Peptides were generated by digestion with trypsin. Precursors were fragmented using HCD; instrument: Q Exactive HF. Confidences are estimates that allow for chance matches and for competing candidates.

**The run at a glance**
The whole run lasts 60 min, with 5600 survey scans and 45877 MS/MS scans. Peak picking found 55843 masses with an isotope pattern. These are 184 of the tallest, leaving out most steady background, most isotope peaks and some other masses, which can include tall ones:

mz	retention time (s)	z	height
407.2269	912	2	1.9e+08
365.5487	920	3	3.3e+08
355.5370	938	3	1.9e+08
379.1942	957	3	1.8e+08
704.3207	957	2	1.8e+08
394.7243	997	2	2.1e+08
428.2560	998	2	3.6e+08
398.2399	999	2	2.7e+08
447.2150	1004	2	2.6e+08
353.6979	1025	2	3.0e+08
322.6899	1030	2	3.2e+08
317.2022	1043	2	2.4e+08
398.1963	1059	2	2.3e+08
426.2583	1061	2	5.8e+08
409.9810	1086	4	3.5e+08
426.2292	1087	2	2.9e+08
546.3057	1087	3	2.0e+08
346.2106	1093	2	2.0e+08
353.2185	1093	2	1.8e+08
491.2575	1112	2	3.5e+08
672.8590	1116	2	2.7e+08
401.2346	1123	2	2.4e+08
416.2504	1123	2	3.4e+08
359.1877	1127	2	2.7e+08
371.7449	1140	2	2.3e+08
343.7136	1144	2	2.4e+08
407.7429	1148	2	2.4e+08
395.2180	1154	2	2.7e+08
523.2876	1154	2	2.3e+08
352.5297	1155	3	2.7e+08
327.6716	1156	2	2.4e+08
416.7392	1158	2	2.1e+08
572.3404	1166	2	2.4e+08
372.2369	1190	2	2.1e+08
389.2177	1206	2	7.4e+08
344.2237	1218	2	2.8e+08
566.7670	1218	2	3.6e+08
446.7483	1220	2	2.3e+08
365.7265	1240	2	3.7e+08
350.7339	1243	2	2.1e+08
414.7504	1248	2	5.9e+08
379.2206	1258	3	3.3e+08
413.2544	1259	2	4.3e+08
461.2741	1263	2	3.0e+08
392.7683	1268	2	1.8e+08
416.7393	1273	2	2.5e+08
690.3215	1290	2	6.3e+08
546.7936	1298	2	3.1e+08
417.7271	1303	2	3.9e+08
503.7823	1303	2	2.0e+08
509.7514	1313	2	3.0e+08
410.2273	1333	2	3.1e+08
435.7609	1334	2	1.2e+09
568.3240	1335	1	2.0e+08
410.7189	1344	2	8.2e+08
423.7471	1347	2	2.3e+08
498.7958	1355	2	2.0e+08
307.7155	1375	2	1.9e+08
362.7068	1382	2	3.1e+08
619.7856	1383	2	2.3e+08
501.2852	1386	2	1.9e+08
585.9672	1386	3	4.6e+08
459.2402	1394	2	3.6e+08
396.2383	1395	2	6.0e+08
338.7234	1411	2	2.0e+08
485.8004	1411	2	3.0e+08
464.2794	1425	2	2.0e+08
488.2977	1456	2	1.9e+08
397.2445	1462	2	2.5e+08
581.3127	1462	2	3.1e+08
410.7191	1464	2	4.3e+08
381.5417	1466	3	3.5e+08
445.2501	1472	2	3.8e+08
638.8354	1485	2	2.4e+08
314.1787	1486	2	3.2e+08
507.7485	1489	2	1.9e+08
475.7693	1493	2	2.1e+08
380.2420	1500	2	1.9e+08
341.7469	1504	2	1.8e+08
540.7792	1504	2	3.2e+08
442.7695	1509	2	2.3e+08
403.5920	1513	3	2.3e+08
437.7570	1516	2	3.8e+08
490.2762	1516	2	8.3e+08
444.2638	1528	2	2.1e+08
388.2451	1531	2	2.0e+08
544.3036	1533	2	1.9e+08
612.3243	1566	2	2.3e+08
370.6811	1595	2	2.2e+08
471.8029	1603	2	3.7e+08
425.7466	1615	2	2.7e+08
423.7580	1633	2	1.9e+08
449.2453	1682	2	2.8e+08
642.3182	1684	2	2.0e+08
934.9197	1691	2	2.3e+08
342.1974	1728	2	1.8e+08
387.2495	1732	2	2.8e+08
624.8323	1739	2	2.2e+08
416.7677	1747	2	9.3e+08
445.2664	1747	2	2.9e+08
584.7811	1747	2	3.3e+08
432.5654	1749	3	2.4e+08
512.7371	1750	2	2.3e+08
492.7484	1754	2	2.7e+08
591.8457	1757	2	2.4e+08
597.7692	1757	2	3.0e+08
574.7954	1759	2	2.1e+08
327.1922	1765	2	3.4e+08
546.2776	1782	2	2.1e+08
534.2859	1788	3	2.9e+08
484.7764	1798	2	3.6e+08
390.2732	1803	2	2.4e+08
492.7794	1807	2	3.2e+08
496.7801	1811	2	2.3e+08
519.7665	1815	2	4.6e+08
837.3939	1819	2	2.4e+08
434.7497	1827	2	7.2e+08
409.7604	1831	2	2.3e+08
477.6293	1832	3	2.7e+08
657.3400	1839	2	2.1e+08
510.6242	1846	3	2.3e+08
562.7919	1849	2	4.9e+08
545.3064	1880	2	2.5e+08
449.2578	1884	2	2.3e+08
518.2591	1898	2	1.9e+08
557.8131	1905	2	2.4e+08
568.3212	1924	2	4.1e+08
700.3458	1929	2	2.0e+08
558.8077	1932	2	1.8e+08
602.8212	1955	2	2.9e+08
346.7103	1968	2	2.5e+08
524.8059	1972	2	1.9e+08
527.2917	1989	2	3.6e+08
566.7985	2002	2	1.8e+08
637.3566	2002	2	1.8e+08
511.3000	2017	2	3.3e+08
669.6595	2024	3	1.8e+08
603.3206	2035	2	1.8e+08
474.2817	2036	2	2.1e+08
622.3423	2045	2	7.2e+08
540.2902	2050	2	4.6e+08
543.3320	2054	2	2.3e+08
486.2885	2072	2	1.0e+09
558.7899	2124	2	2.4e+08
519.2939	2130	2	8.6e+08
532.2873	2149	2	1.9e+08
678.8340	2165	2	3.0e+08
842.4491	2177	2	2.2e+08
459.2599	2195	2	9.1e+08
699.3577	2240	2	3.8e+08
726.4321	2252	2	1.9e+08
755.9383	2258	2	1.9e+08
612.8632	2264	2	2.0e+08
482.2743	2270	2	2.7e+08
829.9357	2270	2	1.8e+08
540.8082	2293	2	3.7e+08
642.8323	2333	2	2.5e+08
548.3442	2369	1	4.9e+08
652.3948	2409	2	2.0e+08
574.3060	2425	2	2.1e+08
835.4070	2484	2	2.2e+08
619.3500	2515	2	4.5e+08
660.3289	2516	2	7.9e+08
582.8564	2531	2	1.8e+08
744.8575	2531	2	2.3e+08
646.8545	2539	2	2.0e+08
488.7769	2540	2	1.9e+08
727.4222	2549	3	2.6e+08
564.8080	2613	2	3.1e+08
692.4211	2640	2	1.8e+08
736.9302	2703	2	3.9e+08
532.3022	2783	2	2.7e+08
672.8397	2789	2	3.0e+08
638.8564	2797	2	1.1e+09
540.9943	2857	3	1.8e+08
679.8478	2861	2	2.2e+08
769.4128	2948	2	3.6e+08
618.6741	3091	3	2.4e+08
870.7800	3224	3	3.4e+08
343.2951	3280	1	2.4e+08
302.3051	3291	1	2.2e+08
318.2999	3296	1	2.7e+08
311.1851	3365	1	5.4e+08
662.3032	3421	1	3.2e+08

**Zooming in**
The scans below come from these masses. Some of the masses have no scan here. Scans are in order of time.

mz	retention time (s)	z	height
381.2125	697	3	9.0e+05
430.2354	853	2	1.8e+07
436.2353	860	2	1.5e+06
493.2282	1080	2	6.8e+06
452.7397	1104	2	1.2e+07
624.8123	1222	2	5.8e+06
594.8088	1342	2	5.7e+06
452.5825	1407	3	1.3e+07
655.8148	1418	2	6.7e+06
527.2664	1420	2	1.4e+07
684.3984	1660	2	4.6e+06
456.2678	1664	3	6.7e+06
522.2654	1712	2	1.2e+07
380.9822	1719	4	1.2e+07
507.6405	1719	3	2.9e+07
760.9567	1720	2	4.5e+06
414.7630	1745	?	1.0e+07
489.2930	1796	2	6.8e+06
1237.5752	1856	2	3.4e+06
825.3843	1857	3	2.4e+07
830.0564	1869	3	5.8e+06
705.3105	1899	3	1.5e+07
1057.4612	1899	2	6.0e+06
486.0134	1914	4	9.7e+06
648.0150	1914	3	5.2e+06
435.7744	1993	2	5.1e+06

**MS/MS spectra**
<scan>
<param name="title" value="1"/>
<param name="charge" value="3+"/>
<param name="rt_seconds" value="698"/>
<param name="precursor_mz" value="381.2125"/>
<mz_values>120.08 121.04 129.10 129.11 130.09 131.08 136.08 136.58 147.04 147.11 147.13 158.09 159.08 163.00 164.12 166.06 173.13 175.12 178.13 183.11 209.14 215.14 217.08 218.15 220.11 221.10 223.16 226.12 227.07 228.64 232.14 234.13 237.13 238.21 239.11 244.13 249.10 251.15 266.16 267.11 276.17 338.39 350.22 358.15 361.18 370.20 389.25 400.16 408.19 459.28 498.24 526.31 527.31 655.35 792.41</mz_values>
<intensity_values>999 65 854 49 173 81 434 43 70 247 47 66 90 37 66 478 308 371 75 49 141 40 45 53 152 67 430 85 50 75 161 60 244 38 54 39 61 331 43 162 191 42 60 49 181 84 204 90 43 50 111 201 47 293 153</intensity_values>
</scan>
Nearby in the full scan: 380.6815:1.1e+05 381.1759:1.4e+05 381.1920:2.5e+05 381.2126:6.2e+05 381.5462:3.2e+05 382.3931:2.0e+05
Top candidate: VHLHEHITR [high]
Fragment ions:
R immonium: 129.11
y_1-NH3: 158.09
y_1: 175.12
a_2: 209.14
b_2: 237.13
y_2: 276.17
b_3: 350.22
y_3: 389.25
y_4: 526.31
y_5: 655.35
y_6: 792.41

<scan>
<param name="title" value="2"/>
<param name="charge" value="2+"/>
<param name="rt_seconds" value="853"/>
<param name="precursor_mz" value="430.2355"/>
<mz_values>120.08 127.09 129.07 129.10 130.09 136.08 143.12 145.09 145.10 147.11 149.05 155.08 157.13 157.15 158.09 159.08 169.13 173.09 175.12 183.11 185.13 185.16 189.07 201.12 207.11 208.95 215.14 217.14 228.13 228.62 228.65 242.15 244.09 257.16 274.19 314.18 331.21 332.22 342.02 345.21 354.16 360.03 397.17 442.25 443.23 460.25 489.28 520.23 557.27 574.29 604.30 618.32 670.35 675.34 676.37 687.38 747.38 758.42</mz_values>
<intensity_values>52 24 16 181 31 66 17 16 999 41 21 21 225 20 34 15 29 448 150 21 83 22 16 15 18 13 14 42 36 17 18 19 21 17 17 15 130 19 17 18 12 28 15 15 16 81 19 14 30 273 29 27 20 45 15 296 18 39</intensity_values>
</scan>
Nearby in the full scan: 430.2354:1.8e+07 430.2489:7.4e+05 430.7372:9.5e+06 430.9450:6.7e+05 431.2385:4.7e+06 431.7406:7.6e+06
Top candidate: TALNEGVR [high]
Fragment ions:
a_2: 145.10
b_2-H2O: 155.08
int. AL-CO: 157.13
y_1-NH3: 158.09
b_2: 173.09
y_1: 175.12
int. AL: 185.13
int. LN: 228.13
int. NE: 244.09
y_2-NH3: 257.16
y_2: 274.19
y_3-NH3: 314.18
y_3: 331.21
y_4: 460.25
y_5-NH3: 557.27
y_5: 574.29
y_6-NH3: 670.35
y_6: 687.38
y_7: 758.42

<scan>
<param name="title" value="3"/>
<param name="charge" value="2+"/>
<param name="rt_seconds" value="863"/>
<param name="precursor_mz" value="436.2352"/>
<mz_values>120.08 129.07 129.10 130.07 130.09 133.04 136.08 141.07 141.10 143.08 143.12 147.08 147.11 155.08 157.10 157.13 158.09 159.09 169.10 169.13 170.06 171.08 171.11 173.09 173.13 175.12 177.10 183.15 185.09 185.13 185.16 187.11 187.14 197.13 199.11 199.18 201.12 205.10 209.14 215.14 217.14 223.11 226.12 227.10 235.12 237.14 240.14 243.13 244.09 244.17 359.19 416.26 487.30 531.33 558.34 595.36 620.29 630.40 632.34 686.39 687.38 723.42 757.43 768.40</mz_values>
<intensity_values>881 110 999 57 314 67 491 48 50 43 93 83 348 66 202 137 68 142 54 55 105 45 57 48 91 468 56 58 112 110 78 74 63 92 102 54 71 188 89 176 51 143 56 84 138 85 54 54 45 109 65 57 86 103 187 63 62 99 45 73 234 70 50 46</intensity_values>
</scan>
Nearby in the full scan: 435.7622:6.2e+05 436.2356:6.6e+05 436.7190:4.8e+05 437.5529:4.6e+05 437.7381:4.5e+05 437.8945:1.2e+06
Top candidate: SPEAALQR [high]
Fragment ions:
a_2: 157.10
y_1-NH3: 158.09
y_1: 175.12
b_2: 185.09
y_3: 416.26
y_4: 487.30
y_5: 558.34
y_6: 687.38

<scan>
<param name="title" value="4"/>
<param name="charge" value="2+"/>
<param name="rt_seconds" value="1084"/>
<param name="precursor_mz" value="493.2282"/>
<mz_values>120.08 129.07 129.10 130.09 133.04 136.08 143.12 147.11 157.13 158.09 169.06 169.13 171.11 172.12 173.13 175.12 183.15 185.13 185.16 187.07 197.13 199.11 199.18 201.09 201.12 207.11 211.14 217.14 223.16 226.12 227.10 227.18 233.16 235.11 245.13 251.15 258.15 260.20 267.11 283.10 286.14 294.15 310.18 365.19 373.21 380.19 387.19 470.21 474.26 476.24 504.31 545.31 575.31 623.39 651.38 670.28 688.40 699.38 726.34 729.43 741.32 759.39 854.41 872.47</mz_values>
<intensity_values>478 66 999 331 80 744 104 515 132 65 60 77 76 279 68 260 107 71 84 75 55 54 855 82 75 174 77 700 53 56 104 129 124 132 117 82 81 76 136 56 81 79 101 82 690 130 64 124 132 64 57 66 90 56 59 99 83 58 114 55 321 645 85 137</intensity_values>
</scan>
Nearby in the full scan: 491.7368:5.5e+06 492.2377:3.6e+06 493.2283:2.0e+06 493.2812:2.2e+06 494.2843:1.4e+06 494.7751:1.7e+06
Top candidate: MLAAEC[Carbamidomethyl]YK [high]
Fragment ions:
y_1-H2O: 129.10
y_1-NH3: 130.09
C(cam) immonium: 133.04
Y immonium: 136.08
y_1: 147.11
a_2: 217.14
b_2: 245.13
y_2: 310.18
y_3: 470.21
y_5: 670.28
y_6: 741.32
y_7: 854.41

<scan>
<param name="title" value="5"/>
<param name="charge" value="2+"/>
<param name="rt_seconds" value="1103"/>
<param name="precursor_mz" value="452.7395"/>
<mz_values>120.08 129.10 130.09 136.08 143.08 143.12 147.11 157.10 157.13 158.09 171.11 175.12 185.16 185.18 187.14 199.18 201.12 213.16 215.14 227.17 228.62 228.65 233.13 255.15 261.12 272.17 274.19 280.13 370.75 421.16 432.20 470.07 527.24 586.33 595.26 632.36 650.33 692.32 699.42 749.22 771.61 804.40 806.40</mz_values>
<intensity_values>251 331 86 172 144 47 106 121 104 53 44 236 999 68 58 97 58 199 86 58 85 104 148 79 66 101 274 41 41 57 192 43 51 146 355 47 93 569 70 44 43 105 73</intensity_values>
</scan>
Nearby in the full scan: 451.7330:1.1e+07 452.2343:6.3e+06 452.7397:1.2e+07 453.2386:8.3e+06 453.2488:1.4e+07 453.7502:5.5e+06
Top candidate: IVPYC[Carbamidomethyl]PR [high]
Fragment ions:
Y immonium: 136.08
y_1-NH3: 158.09
y_1: 175.12
a_2: 185.16
b_2: 213.16
int. PY-CO: 233.13
y_2-NH3: 255.15
int. PY: 261.12
y_2: 272.17
int. PYC[Carbamidomethyl]: 421.16
y_3: 432.20
y_4: 595.26
y_5: 692.32

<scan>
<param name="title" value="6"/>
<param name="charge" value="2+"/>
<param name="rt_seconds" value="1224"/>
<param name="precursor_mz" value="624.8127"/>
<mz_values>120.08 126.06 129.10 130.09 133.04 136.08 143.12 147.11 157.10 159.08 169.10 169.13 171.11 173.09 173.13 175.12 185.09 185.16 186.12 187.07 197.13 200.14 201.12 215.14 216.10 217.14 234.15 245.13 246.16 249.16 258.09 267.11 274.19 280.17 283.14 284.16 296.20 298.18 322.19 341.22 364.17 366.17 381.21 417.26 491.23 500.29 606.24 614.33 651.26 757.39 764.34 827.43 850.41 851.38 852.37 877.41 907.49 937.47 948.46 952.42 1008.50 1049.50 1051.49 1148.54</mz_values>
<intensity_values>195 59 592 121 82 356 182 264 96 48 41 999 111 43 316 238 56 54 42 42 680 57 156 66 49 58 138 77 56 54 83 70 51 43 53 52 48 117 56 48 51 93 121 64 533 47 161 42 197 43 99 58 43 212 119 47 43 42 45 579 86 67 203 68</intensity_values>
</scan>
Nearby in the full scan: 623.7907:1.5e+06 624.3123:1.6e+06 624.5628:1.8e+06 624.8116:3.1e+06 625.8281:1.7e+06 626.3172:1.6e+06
Top candidate: VPVTSLC[Carbamidomethyl]PC[Carbamidomethyl]SK at M+1 [high]
Fragment ions:
y_1-H2O: 129.10
y_1-NH3: 130.09
C(cam) immonium: 133.04
y_1: 147.11
a_2: 169.13
int. VT-CO: 173.13
b_2: 197.13
int. VT: 201.12
y_2: 234.15
int. C[Carbamidomethyl]P: 258.09
int. PVT-H2O: 280.17
b_3: 296.20
int. PVT: 298.18
y_4: 491.23
y_5: 651.26
b_7: 757.39
y_6: 764.34
y_7: 851.38
y_8: 952.42
y_9: 1051.49
y_10: 1148.54

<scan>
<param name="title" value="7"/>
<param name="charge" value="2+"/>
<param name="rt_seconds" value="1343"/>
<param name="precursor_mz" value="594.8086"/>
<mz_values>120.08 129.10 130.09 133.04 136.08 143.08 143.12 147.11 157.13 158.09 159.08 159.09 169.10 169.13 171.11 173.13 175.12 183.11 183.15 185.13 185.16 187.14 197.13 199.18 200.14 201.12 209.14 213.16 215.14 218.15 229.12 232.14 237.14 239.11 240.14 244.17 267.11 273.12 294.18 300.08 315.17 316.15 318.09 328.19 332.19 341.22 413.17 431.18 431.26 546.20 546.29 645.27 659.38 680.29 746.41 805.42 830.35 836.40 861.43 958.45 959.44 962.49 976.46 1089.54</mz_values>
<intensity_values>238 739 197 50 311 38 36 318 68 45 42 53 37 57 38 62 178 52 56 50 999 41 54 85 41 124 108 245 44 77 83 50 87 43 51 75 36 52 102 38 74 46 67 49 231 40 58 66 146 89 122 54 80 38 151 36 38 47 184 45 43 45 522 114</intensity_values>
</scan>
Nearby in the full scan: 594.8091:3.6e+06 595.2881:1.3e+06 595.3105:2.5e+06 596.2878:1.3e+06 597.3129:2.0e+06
Top candidate: VLDDSLDVNAK [high]
Fragment ions:
y_1-H2O: 129.10
y_1-NH3: 130.09
y_1: 147.11
a_2: 185.16
y_2-H2O: 200.14
y_2-NH3: 201.12
b_2: 213.16
y_2: 218.15
int. LD: 229.12
int. DDS-H2O: 300.08
y_3-NH3: 315.17
int. DDS: 318.09
b_3: 328.19
y_3: 332.19
int. LDDS: 431.18
y_4: 431.26
y_5: 546.29
y_7: 746.41
y_8: 861.43
y_9-H2O: 958.45
y_9-NH3: 959.44
y_9: 976.46
y_10: 1089.54

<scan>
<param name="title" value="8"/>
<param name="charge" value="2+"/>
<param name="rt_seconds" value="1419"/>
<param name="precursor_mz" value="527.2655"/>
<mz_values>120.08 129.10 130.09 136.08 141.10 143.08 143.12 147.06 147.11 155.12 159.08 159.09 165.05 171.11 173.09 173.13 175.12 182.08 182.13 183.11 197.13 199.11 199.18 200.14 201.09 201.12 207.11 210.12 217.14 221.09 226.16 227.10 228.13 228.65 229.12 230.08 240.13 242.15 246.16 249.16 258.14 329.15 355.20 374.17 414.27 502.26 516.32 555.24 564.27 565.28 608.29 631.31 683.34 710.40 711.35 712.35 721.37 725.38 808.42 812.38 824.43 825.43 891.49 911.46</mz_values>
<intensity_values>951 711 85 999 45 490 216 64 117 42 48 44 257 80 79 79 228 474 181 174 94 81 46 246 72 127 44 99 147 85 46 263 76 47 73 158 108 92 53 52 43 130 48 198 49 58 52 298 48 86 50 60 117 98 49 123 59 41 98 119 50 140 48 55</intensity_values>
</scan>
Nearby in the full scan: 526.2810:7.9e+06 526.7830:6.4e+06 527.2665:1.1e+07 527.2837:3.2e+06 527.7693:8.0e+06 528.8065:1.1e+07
Top candidate: AAVEKPEFY [high]
Fragment ions:
F immonium: 120.08
Y immonium: 136.08
b_2: 143.08
y_1: 182.08
b_3: 242.15
y_2: 329.15
int. EKP: 355.20
int. PEF: 374.17
y_4: 555.24
y_5: 683.34
b_7: 725.38
y_6: 812.38
y_7: 911.46

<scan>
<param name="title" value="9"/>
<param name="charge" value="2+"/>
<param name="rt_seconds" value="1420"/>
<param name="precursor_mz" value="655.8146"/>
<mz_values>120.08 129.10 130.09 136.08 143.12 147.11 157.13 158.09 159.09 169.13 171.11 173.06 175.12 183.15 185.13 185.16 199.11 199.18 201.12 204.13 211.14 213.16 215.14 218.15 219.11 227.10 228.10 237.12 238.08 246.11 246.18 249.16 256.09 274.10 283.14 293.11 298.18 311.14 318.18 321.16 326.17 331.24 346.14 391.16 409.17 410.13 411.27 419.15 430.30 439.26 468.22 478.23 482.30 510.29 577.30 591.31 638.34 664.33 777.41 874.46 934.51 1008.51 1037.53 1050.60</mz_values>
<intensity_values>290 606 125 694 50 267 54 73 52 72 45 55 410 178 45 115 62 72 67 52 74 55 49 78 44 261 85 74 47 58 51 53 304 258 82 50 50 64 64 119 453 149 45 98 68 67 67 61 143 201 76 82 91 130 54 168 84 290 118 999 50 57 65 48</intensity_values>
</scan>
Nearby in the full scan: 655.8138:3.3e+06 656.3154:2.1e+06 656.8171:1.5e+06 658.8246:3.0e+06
Top candidate: N[Deamidated]GTYPISVSSER [high]
Fragment ions:
Y immonium: 136.08
y_1-NH3: 158.09
b_2: 173.06
y_1: 175.12
a_3: 246.11
b_3-H2O: 256.09
b_3: 274.10
int. PIS: 298.18
b_4-H2O: 419.15
y_4: 478.23
y_5: 577.30
y_6: 664.33
y_7: 777.41
y_8: 874.46
y_9: 1037.53

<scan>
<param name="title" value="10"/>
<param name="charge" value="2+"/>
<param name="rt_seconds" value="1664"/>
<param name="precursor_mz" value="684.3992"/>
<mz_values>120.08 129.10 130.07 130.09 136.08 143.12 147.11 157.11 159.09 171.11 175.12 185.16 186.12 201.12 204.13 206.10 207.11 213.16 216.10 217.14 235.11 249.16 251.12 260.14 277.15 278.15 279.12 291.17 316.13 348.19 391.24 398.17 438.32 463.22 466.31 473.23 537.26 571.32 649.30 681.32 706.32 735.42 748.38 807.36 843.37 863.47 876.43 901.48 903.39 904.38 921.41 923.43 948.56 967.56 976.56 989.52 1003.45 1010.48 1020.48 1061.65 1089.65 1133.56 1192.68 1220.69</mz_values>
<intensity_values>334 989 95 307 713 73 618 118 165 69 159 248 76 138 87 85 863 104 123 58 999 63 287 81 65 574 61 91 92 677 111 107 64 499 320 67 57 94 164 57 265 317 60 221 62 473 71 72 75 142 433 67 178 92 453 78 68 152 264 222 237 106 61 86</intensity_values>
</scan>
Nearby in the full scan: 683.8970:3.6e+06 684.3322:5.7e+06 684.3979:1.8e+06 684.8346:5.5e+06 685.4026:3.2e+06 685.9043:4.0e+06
Top candidate: RPVIPGDQLIMK at M+1 [high]
Fragment ions:
y_1-H2O: 129.10
y_1-NH3: 130.09
y_1: 147.11
y_2-H2O: 260.14
y_2: 278.15
y_3: 391.24
int. PGDQ: 398.17
a_4: 438.32
b_4: 466.31
b_7: 735.42
b_8: 863.47
y_8: 901.48
a_9: 948.56
b_9: 976.56
y_11-H2O: 1192.68
b_11: 1220.69

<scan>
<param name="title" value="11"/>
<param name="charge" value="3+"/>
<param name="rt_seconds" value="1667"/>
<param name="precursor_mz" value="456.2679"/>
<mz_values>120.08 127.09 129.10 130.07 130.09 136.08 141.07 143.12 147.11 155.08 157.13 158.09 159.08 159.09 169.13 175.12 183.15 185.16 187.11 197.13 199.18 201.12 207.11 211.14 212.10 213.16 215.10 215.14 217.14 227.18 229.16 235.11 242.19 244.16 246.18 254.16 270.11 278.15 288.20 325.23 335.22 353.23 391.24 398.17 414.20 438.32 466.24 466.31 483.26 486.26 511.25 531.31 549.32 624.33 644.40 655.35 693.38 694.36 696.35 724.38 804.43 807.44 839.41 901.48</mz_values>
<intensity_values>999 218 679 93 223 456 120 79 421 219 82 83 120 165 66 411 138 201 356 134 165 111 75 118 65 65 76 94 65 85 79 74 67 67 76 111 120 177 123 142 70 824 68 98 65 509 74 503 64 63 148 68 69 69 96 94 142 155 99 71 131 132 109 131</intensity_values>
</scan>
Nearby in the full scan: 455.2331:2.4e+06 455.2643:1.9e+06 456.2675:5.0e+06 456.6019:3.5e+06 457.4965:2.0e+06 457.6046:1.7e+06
Top candidate: RPVIPGDQLIMK [high]
Fragment ions:
y_1-H2O: 129.10
y_1-NH3: 130.09
y_1: 147.11
b_2: 254.16
int. PGD: 270.11
y_2: 278.15
a_3: 325.23
b_3-H2O: 335.22
b_3: 353.23
y_3: 391.24
int. PGDQ: 398.17
int. GDQL: 414.20
a_4: 438.32
b_4: 466.31
int. PGDQL: 511.25
int. PGDQLI: 624.33
y_7: 804.43
y_8: 901.48

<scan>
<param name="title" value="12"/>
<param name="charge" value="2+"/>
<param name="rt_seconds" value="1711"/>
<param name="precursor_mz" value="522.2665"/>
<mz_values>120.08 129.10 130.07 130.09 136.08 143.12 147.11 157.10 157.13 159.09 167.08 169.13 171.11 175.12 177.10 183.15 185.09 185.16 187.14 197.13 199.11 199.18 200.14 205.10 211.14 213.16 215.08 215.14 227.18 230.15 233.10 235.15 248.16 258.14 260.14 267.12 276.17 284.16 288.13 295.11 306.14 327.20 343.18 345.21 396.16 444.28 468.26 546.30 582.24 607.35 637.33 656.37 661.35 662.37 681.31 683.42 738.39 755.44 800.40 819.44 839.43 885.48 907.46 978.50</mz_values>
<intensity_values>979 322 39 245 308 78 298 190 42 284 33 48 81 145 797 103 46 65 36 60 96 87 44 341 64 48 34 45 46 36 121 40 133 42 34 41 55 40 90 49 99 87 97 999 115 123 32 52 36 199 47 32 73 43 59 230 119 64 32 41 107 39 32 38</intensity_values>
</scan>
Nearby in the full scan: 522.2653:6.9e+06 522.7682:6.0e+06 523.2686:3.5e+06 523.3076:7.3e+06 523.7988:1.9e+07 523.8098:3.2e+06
Top candidate: GFTMYVPTK [high]
Fragment ions:
F immonium: 120.08
y_1-H2O: 129.10
y_1-NH3: 130.09
Y immonium: 136.08
y_1: 147.11
int. VP-CO: 169.13
int. PT-CO: 171.11
a_2: 177.10
int. VP: 197.13
int. PT: 199.11
b_2: 205.10
int. TM-H2O: 215.08
y_2-H2O: 230.15
int. TM: 233.10
y_2: 248.16
int. MY-CO: 267.12
b_3-H2O: 288.13
int. MY: 295.11
b_3: 306.14
y_3-H2O: 327.20
y_3: 345.21
int. TMY: 396.16
y_4: 444.28
b_5-H2O: 582.24
y_5: 607.35
b_6-H2O: 681.31
y_6: 738.39
y_7: 839.43

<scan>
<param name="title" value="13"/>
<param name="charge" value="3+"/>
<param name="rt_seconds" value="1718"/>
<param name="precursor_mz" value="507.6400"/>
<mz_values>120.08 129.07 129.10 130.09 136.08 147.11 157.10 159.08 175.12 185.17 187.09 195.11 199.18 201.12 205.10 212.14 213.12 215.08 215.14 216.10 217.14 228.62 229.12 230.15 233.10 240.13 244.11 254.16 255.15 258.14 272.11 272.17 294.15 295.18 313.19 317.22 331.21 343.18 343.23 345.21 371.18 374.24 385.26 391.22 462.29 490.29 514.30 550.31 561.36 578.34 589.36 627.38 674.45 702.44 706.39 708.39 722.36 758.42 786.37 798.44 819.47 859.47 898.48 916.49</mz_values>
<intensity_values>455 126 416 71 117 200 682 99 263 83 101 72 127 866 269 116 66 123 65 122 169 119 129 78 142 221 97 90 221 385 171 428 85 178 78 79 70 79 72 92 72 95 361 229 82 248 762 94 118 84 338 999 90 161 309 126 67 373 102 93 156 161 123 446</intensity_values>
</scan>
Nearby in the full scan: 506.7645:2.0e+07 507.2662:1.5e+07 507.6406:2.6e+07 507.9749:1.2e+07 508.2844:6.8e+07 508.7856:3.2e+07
Top candidate: RPHVVILGAGFGGIK [high]
Fragment ions:
F immonium: 120.08
y_1-H2O: 129.10
y_1-NH3: 130.09
y_1: 147.11
b_2: 254.16
y_3: 317.22
y_4: 374.24
b_3: 391.22
b_4: 490.29
a_5: 561.36
y_6: 578.34
b_5: 589.36
a_6: 674.45
b_6: 702.44
y_8: 706.39
y_9: 819.47

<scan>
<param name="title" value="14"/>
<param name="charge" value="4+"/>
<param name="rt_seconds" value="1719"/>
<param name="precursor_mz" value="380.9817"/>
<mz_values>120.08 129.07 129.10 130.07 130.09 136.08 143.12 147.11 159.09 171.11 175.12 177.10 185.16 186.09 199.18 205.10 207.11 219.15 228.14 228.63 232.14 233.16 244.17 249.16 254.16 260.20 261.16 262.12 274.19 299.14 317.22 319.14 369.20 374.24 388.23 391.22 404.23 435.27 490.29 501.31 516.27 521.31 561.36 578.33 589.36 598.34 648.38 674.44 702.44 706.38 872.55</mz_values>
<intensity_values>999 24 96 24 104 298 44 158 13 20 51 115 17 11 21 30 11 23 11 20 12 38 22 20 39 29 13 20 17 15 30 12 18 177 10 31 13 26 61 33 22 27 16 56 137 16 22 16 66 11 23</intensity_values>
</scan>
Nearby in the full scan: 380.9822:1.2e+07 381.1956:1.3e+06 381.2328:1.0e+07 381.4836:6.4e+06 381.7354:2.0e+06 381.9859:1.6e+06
The same neutral mass as scan 13, at another charge and at about the same time. The peaks in common include scan 13's b_4, b_5, b_6, y_1, y_3, y_4, y_6 and y_8.
Top candidate: RPHVVILGAGFGGIK [high]
Fragment ions:
F immonium: 120.08
int. GA: 129.07
y_1-H2O: 129.10
y_1-NH3: 130.09
int. LG-CO: 143.12
y_1: 147.11
int. LG: 171.11
int. GF-CO: 177.10
int. GAG: 186.09
int. GF: 205.10
int. GGI: 228.14
b_2: 254.16
y_2: 260.20
y_5^2+: 261.16
int. GFG: 262.12
y_3: 317.22
int. GFGG: 319.14
y_4: 374.24
b_3: 391.22
b_4: 490.29
y_5: 521.31
a_5: 561.36
y_6: 578.33
b_5: 589.36
a_6: 674.44
b_6: 702.44
y_8: 706.38
b_8: 872.55

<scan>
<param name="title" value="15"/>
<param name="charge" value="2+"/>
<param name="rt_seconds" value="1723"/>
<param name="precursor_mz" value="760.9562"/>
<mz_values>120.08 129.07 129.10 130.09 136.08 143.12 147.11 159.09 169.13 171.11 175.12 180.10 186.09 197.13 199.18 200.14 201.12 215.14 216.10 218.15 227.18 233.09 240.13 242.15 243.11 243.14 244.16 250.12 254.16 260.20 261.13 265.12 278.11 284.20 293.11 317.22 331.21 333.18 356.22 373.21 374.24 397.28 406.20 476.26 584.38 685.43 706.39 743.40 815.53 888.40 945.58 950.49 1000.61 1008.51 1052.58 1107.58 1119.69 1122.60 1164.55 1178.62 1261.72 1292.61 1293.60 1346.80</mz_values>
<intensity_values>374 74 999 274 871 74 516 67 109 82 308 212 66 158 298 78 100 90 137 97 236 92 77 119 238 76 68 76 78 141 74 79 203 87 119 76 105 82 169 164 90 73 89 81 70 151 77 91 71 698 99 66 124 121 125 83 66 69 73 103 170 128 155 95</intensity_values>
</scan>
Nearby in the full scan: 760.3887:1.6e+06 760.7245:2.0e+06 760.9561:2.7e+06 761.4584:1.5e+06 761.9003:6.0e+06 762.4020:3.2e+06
Same neutral mass as scan 14, at another charge and at about the same time. The peaks in common include scan 14's b_2, y_1, y_2, y_3, y_4 and y_8.
Top candidate: RPHVVILGAGFGGIK [high]
Fragment ions:
F immonium: 120.08
y_1-H2O: 129.10
y_1-NH3: 130.09
y_1: 147.11
int. GAG: 186.09
int. LGA: 242.15
b_2: 254.16
y_2: 260.20
int. ILG: 284.20
y_3: 317.22
b_3-H2O: 373.21
y_4: 374.24
y_8: 706.39
b_7: 815.53
b_10: 1000.61
b_13: 1261.72

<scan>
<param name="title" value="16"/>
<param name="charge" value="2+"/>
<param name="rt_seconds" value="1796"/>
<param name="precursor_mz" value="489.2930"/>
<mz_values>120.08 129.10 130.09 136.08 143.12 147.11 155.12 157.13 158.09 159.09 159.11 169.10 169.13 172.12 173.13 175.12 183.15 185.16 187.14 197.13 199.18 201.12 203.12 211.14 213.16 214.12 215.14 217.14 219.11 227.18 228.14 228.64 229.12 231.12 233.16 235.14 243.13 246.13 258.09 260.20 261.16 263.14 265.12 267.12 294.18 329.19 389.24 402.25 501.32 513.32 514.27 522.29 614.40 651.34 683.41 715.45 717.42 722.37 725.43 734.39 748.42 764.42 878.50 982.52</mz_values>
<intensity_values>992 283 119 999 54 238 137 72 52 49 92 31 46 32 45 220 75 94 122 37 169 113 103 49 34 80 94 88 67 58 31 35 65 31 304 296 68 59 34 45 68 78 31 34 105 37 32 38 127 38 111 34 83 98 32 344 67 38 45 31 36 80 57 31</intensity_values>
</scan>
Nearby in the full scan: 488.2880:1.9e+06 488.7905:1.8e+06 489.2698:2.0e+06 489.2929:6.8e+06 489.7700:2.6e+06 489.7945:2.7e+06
Top candidate: VYTLVNLR [high]
Fragment ions:
Y immonium: 136.08
y_1-NH3: 158.09
y_1: 175.12
a_2: 235.14
b_2: 263.14
y_3: 402.25
y_4: 501.32
y_5: 614.40
y_6: 715.45
y_7: 878.50

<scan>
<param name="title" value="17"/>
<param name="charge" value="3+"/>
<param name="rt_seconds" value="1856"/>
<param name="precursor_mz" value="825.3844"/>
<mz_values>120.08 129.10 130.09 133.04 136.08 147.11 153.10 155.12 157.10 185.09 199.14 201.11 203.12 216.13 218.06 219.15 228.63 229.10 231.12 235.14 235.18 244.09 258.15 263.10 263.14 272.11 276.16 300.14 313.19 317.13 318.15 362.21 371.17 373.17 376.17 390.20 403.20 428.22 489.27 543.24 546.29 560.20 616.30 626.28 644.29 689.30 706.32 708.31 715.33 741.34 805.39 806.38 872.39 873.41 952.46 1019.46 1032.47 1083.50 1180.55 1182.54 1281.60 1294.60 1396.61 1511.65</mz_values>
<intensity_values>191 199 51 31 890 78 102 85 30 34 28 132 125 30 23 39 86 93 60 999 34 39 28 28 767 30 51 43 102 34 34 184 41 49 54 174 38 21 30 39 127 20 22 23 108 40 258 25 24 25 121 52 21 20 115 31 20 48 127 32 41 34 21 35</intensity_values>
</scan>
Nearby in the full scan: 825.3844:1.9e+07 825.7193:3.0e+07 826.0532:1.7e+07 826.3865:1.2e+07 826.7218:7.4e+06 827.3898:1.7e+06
Top candidate: YVVMSAPSKDDTPMFVC[Carbamidomethyl]GVNEK [high]
Fragment ions:
F immonium: 120.08
y_1-H2O: 129.10
y_1-NH3: 130.09
C(cam) immonium: 133.04
Y immonium: 136.08
y_1: 147.11
int. GV: 157.10
int. PS: 185.09
int. VV: 199.14
int. PM-CO: 201.11
int. VM-CO: 203.12
int. SK: 216.13
int. C[Carbamidomethyl]G: 218.06
int. PM: 229.10
int. VM: 231.12
a_2: 235.14
int. NE: 244.09
y_2-H2O: 258.15
b_2: 263.14
y_2: 276.16
int. VMS-H2O: 300.14
int. PSK: 313.19
int. VC[Carbamidomethyl]G: 317.13
int. VMS: 318.15
b_3: 362.21
y_3-NH3: 373.17
int. PMF: 376.17
y_3: 390.20
y_7^2+: 403.20
y_4: 489.27
int. PSKDD: 543.24
y_5: 546.29
int. PSKDDT: 644.29
y_6-NH3: 689.30
y_6: 706.32
y_7: 805.39
y_8: 952.46
y_9: 1083.50
y_10: 1180.55
y_11: 1281.60
b_12: 1294.60
y_13: 1511.65

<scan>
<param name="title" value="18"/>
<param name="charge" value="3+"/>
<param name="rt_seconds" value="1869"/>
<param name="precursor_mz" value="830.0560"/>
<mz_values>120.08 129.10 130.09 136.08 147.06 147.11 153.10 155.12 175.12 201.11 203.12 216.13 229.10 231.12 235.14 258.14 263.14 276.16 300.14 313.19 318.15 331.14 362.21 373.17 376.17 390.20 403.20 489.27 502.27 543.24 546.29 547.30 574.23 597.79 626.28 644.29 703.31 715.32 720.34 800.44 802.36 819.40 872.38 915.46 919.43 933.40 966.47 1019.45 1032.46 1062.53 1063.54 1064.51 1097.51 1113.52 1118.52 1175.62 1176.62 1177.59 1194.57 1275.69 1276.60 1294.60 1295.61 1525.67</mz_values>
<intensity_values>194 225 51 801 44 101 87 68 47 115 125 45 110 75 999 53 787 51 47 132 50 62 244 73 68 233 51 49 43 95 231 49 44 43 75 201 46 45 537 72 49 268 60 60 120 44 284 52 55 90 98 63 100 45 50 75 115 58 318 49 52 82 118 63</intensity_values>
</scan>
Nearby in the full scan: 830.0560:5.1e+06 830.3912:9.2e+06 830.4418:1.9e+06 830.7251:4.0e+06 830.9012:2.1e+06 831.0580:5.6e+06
Compared with scan 17, this peptide measures about 14.01 Da heavier. The peaks in common include scan 17's b_2, b_3, b_12, y_1, y_2, y_3, y_4 and y_5. Moved by the same mass: that scan's y_6 to 720.34, y_7 to 819.40, y_8 to 966.47, y_9 to 1097.51, y_10 to 1194.57.
Top candidate: YVVMSAPSKDDTPMFVC[Propionamide]GVNEK [fairly high]
Fragment ions:
F immonium: 120.08
y_1-H2O: 129.10
y_1-NH3: 130.09
Y immonium: 136.08
y_1: 147.11
int. PM-CO: 201.11
int. VM-CO: 203.12
int. SK: 216.13
int. PM: 229.10
int. VM: 231.12
a_2: 235.14
y_2-H2O: 258.14
b_2: 263.14
y_2: 276.16
int. VMS-H2O: 300.14
int. PSK: 313.19
int. VMS: 318.15
int. VC[Propionamide]G: 331.14
b_3: 362.21
y_3-NH3: 373.17
int. PMF: 376.17
y_3: 390.20
y_4: 489.27
int. PSKDD: 543.24
y_5: 546.29
y_10^2+: 597.79
int. PSKDDT: 644.29
y_6-NH3: 703.31
y_6: 720.34
y_7: 819.40
y_16^2+: 919.43
y_8: 966.47
y_9: 1097.51
y_20^2+: 1113.52
y_10: 1194.57
b_12: 1294.60
y_11: 1295.61
y_13: 1525.67

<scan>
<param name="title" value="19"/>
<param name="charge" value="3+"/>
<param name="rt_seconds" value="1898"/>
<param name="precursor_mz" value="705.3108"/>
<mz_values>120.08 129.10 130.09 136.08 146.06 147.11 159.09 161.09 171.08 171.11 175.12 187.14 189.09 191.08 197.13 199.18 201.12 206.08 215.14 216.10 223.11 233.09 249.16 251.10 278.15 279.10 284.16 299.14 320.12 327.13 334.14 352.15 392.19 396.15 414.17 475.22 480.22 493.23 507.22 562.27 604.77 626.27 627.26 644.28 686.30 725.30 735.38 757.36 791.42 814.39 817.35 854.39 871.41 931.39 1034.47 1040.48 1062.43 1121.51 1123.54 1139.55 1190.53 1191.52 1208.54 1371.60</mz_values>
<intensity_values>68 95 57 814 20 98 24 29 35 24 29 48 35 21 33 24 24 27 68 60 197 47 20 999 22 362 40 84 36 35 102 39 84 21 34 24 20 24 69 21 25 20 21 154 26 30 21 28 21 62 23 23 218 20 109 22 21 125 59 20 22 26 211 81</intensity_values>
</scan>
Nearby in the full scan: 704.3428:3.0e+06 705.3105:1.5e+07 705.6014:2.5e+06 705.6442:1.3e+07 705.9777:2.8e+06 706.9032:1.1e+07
Top candidate: DYLTSYYSSYGGIHDNMK [high]
Fragment ions:
y_1-H2O: 129.10
y_1-NH3: 130.09
Y immonium: 136.08
y_1: 147.11
int. TS-CO: 161.09
int. TS-H2O: 171.08
int. GI: 171.11
int. LT-CO: 187.14
int. TS: 189.09
int. LT-H2O: 197.13
int. LT: 215.14
a_2: 251.10
y_2: 278.15
b_2: 279.10
int. YY-CO: 299.14
int. YY: 327.13
int. TSY-H2O: 334.14
int. TSY: 352.15
int. SYY-H2O: 396.15
int. SYY: 414.17
b_4-H2O: 475.22
int. IHDN: 480.22
b_4: 493.23
y_4: 507.22
y_11^2+: 604.77
y_5-H2O: 626.27
y_5-NH3: 627.26
y_5: 644.28
y_12^2+: 686.30
y_6: 757.36
y_7: 814.39
y_8-NH3: 854.39
y_8: 871.41
y_9: 1034.47
y_10: 1121.51
y_11-H2O: 1190.53
y_11-H2O 13C: 1191.52
y_11: 1208.54
y_12: 1371.60

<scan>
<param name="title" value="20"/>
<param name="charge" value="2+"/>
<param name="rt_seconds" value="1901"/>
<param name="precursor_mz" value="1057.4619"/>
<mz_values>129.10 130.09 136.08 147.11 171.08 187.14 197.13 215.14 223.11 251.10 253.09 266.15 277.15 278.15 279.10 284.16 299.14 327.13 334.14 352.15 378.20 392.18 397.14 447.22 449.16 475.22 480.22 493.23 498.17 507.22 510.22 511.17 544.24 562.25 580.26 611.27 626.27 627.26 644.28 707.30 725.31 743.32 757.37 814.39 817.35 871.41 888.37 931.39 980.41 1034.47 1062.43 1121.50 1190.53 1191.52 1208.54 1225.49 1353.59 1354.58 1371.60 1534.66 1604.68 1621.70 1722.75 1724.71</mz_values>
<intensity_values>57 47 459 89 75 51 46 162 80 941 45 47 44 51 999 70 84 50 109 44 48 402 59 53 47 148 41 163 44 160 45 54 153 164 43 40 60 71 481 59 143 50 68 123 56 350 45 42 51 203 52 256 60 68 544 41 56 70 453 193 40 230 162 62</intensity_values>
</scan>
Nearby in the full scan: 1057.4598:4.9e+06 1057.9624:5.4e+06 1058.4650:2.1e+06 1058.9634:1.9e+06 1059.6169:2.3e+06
Same neutral mass as scan 19, at another charge and at about the same time. Recurring here: that scan's y_5, y_6, y_7, y_8, y_9, y_10, y_11 and y_12.
Top candidate: DYLTSYYSSYGGIHDNMK [high]
Fragment ions:
y_1-H2O: 129.10
y_1-NH3: 130.09
Y immonium: 136.08
y_1: 147.11
int. LT-CO: 187.14
int. LT-H2O: 197.13
int. LT: 215.14
a_2: 251.10
int. HD: 253.09
int. YL: 277.15
y_2: 278.15
b_2: 279.10
int. TSY-H2O: 334.14
int. TSY: 352.15
int. YLT: 378.20
b_3: 392.18
b_4-H2O: 475.22
int. IHDN: 480.22
b_4: 493.23
int. HDNM: 498.17
y_4: 507.22
b_5-H2O: 562.25
b_5: 580.26
y_5-H2O: 626.27
y_5-NH3: 627.26
y_5: 644.28
b_6-H2O: 725.31
b_6: 743.32
y_6: 757.37
y_7: 814.39
y_8: 871.41
b_7-H2O: 888.37
y_9: 1034.47
b_9-H2O: 1062.43
y_10: 1121.50
y_11-H2O: 1190.53
y_11-NH3: 1191.52
y_11: 1208.54
b_10-H2O: 1225.49
y_12-H2O: 1353.59
y_12-NH3: 1354.58
y_12: 1371.60
y_13: 1534.66
y_14-NH3: 1604.68
y_14: 1621.70

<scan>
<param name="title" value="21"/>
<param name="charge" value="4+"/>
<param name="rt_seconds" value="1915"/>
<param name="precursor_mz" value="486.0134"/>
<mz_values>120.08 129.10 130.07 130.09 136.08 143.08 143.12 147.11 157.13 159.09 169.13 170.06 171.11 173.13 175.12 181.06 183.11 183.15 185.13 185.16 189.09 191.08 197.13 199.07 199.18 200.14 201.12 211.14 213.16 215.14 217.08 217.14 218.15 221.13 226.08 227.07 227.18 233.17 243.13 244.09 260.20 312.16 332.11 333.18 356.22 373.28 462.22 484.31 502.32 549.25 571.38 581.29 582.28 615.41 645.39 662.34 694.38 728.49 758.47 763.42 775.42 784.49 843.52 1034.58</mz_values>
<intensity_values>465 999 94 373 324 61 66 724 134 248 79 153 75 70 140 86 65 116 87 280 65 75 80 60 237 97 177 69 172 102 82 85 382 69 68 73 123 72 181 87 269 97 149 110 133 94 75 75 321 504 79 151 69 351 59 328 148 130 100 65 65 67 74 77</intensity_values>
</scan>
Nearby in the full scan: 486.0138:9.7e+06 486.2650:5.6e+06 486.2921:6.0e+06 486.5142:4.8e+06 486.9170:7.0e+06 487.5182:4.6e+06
Top candidate: KVGLGHGNLASMLLSEDAK at M+1 [high]
Fragment ions:
y_1-H2O: 129.10
y_1-NH3: 130.09
y_1: 147.11
y_2-H2O: 200.14
y_2-NH3: 201.12
b_2-NH3: 211.14
y_2: 218.15
int. SED: 332.11
y_3: 333.18
y_4: 462.22
y_5: 549.25
y_6: 662.34
b_8: 763.42
y_7: 775.42
b_11: 1034.58

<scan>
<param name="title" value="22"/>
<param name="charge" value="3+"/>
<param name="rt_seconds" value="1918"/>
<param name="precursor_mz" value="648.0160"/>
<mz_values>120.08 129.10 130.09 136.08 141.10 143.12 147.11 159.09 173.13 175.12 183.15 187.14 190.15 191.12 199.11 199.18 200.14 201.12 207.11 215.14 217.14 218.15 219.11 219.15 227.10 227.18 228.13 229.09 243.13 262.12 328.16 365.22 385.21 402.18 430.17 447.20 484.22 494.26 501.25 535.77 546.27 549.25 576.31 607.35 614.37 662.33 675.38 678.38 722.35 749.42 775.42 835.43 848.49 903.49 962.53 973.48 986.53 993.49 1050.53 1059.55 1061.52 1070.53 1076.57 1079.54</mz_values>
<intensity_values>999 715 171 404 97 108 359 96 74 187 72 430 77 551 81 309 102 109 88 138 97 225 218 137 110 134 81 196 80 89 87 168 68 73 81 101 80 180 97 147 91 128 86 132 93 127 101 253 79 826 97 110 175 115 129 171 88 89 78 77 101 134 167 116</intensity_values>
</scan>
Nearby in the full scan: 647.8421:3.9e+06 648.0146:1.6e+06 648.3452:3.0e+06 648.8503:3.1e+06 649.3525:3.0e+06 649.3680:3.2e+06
Top candidate: KVGLGHGNLASMLLSEDAK at M+2 [fairly high]
Fragment ions:
y_1-H2O: 129.10
y_1-NH3: 130.09
y_1: 147.11
y_2-H2O: 200.14
y_2-NH3: 201.12
y_2: 218.15
b_5-H2O^2+: 219.15
y_5: 549.25
y_6: 662.33
y_7: 775.42
y_9: 993.49

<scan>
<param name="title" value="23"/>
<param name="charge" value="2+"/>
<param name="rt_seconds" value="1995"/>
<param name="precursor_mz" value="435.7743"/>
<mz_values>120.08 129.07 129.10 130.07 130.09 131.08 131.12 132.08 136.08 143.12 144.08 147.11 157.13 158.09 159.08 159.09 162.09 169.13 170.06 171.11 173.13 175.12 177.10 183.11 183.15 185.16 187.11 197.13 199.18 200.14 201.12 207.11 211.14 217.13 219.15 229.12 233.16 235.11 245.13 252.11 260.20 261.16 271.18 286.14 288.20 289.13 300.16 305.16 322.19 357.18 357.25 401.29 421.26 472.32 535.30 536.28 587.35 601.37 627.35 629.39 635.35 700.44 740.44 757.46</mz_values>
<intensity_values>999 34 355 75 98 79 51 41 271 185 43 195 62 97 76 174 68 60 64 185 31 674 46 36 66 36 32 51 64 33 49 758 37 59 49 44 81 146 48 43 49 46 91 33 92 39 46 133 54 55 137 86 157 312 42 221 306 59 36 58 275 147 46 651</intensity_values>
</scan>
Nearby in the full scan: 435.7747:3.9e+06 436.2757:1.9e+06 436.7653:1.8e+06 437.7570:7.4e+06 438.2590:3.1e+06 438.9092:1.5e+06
Top candidate: IGLDAIIR [high]
Fragment ions:
a_2: 143.12
y_1-NH3: 158.09
b_2: 171.11
y_1: 175.12
y_2-NH3: 271.18
int. GLD: 286.14
y_2: 288.20
int. LDA: 300.16
int. GLDA: 357.18
y_3: 401.29
y_4: 472.32
y_5: 587.35
y_6: 700.44
y_7: 757.46

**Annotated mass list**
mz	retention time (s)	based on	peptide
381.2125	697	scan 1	VHLHEHITR
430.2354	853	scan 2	TALNEGVR
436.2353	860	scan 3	SPEAALQR
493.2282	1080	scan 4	MLAAEC[Carbamidomethyl]YK
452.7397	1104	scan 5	IVPYC[Carbamidomethyl]PR
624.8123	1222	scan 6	VPVTSLC[Carbamidomethyl]PC[Carbamidomethyl]SK at M+1
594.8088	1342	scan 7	VLDDSLDVNAK
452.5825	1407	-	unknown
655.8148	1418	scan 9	N[Deamidated]GTYPISVSSER
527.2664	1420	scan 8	AAVEKPEFY
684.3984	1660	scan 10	RPVIPGDQLIMK at M+1
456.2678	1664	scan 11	RPVIPGDQLIMK
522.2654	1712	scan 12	GFTMYVPTK
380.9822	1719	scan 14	RPHVVILGAGFGGIK
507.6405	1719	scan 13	RPHVVILGAGFGGIK
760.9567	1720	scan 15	RPHVVILGAGFGGIK
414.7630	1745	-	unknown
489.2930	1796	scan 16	VYTLVNLR
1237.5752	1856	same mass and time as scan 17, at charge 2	YVVMSAPSKDDTPMFVC[Carbamidomethyl]GVNEK
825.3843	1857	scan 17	YVVMSAPSKDDTPMFVC[Carbamidomethyl]GVNEK
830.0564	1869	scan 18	YVVMSAPSKDDTPMFVC[Propionamide]GVNEK
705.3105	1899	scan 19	DYLTSYYSSYGGIHDNMK
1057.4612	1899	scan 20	DYLTSYYSSYGGIHDNMK
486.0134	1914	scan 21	KVGLGHGNLASMLLSEDAK at M+1
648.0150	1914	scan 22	KVGLGHGNLASMLLSEDAK at M+2
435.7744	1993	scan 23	IGLDAIIR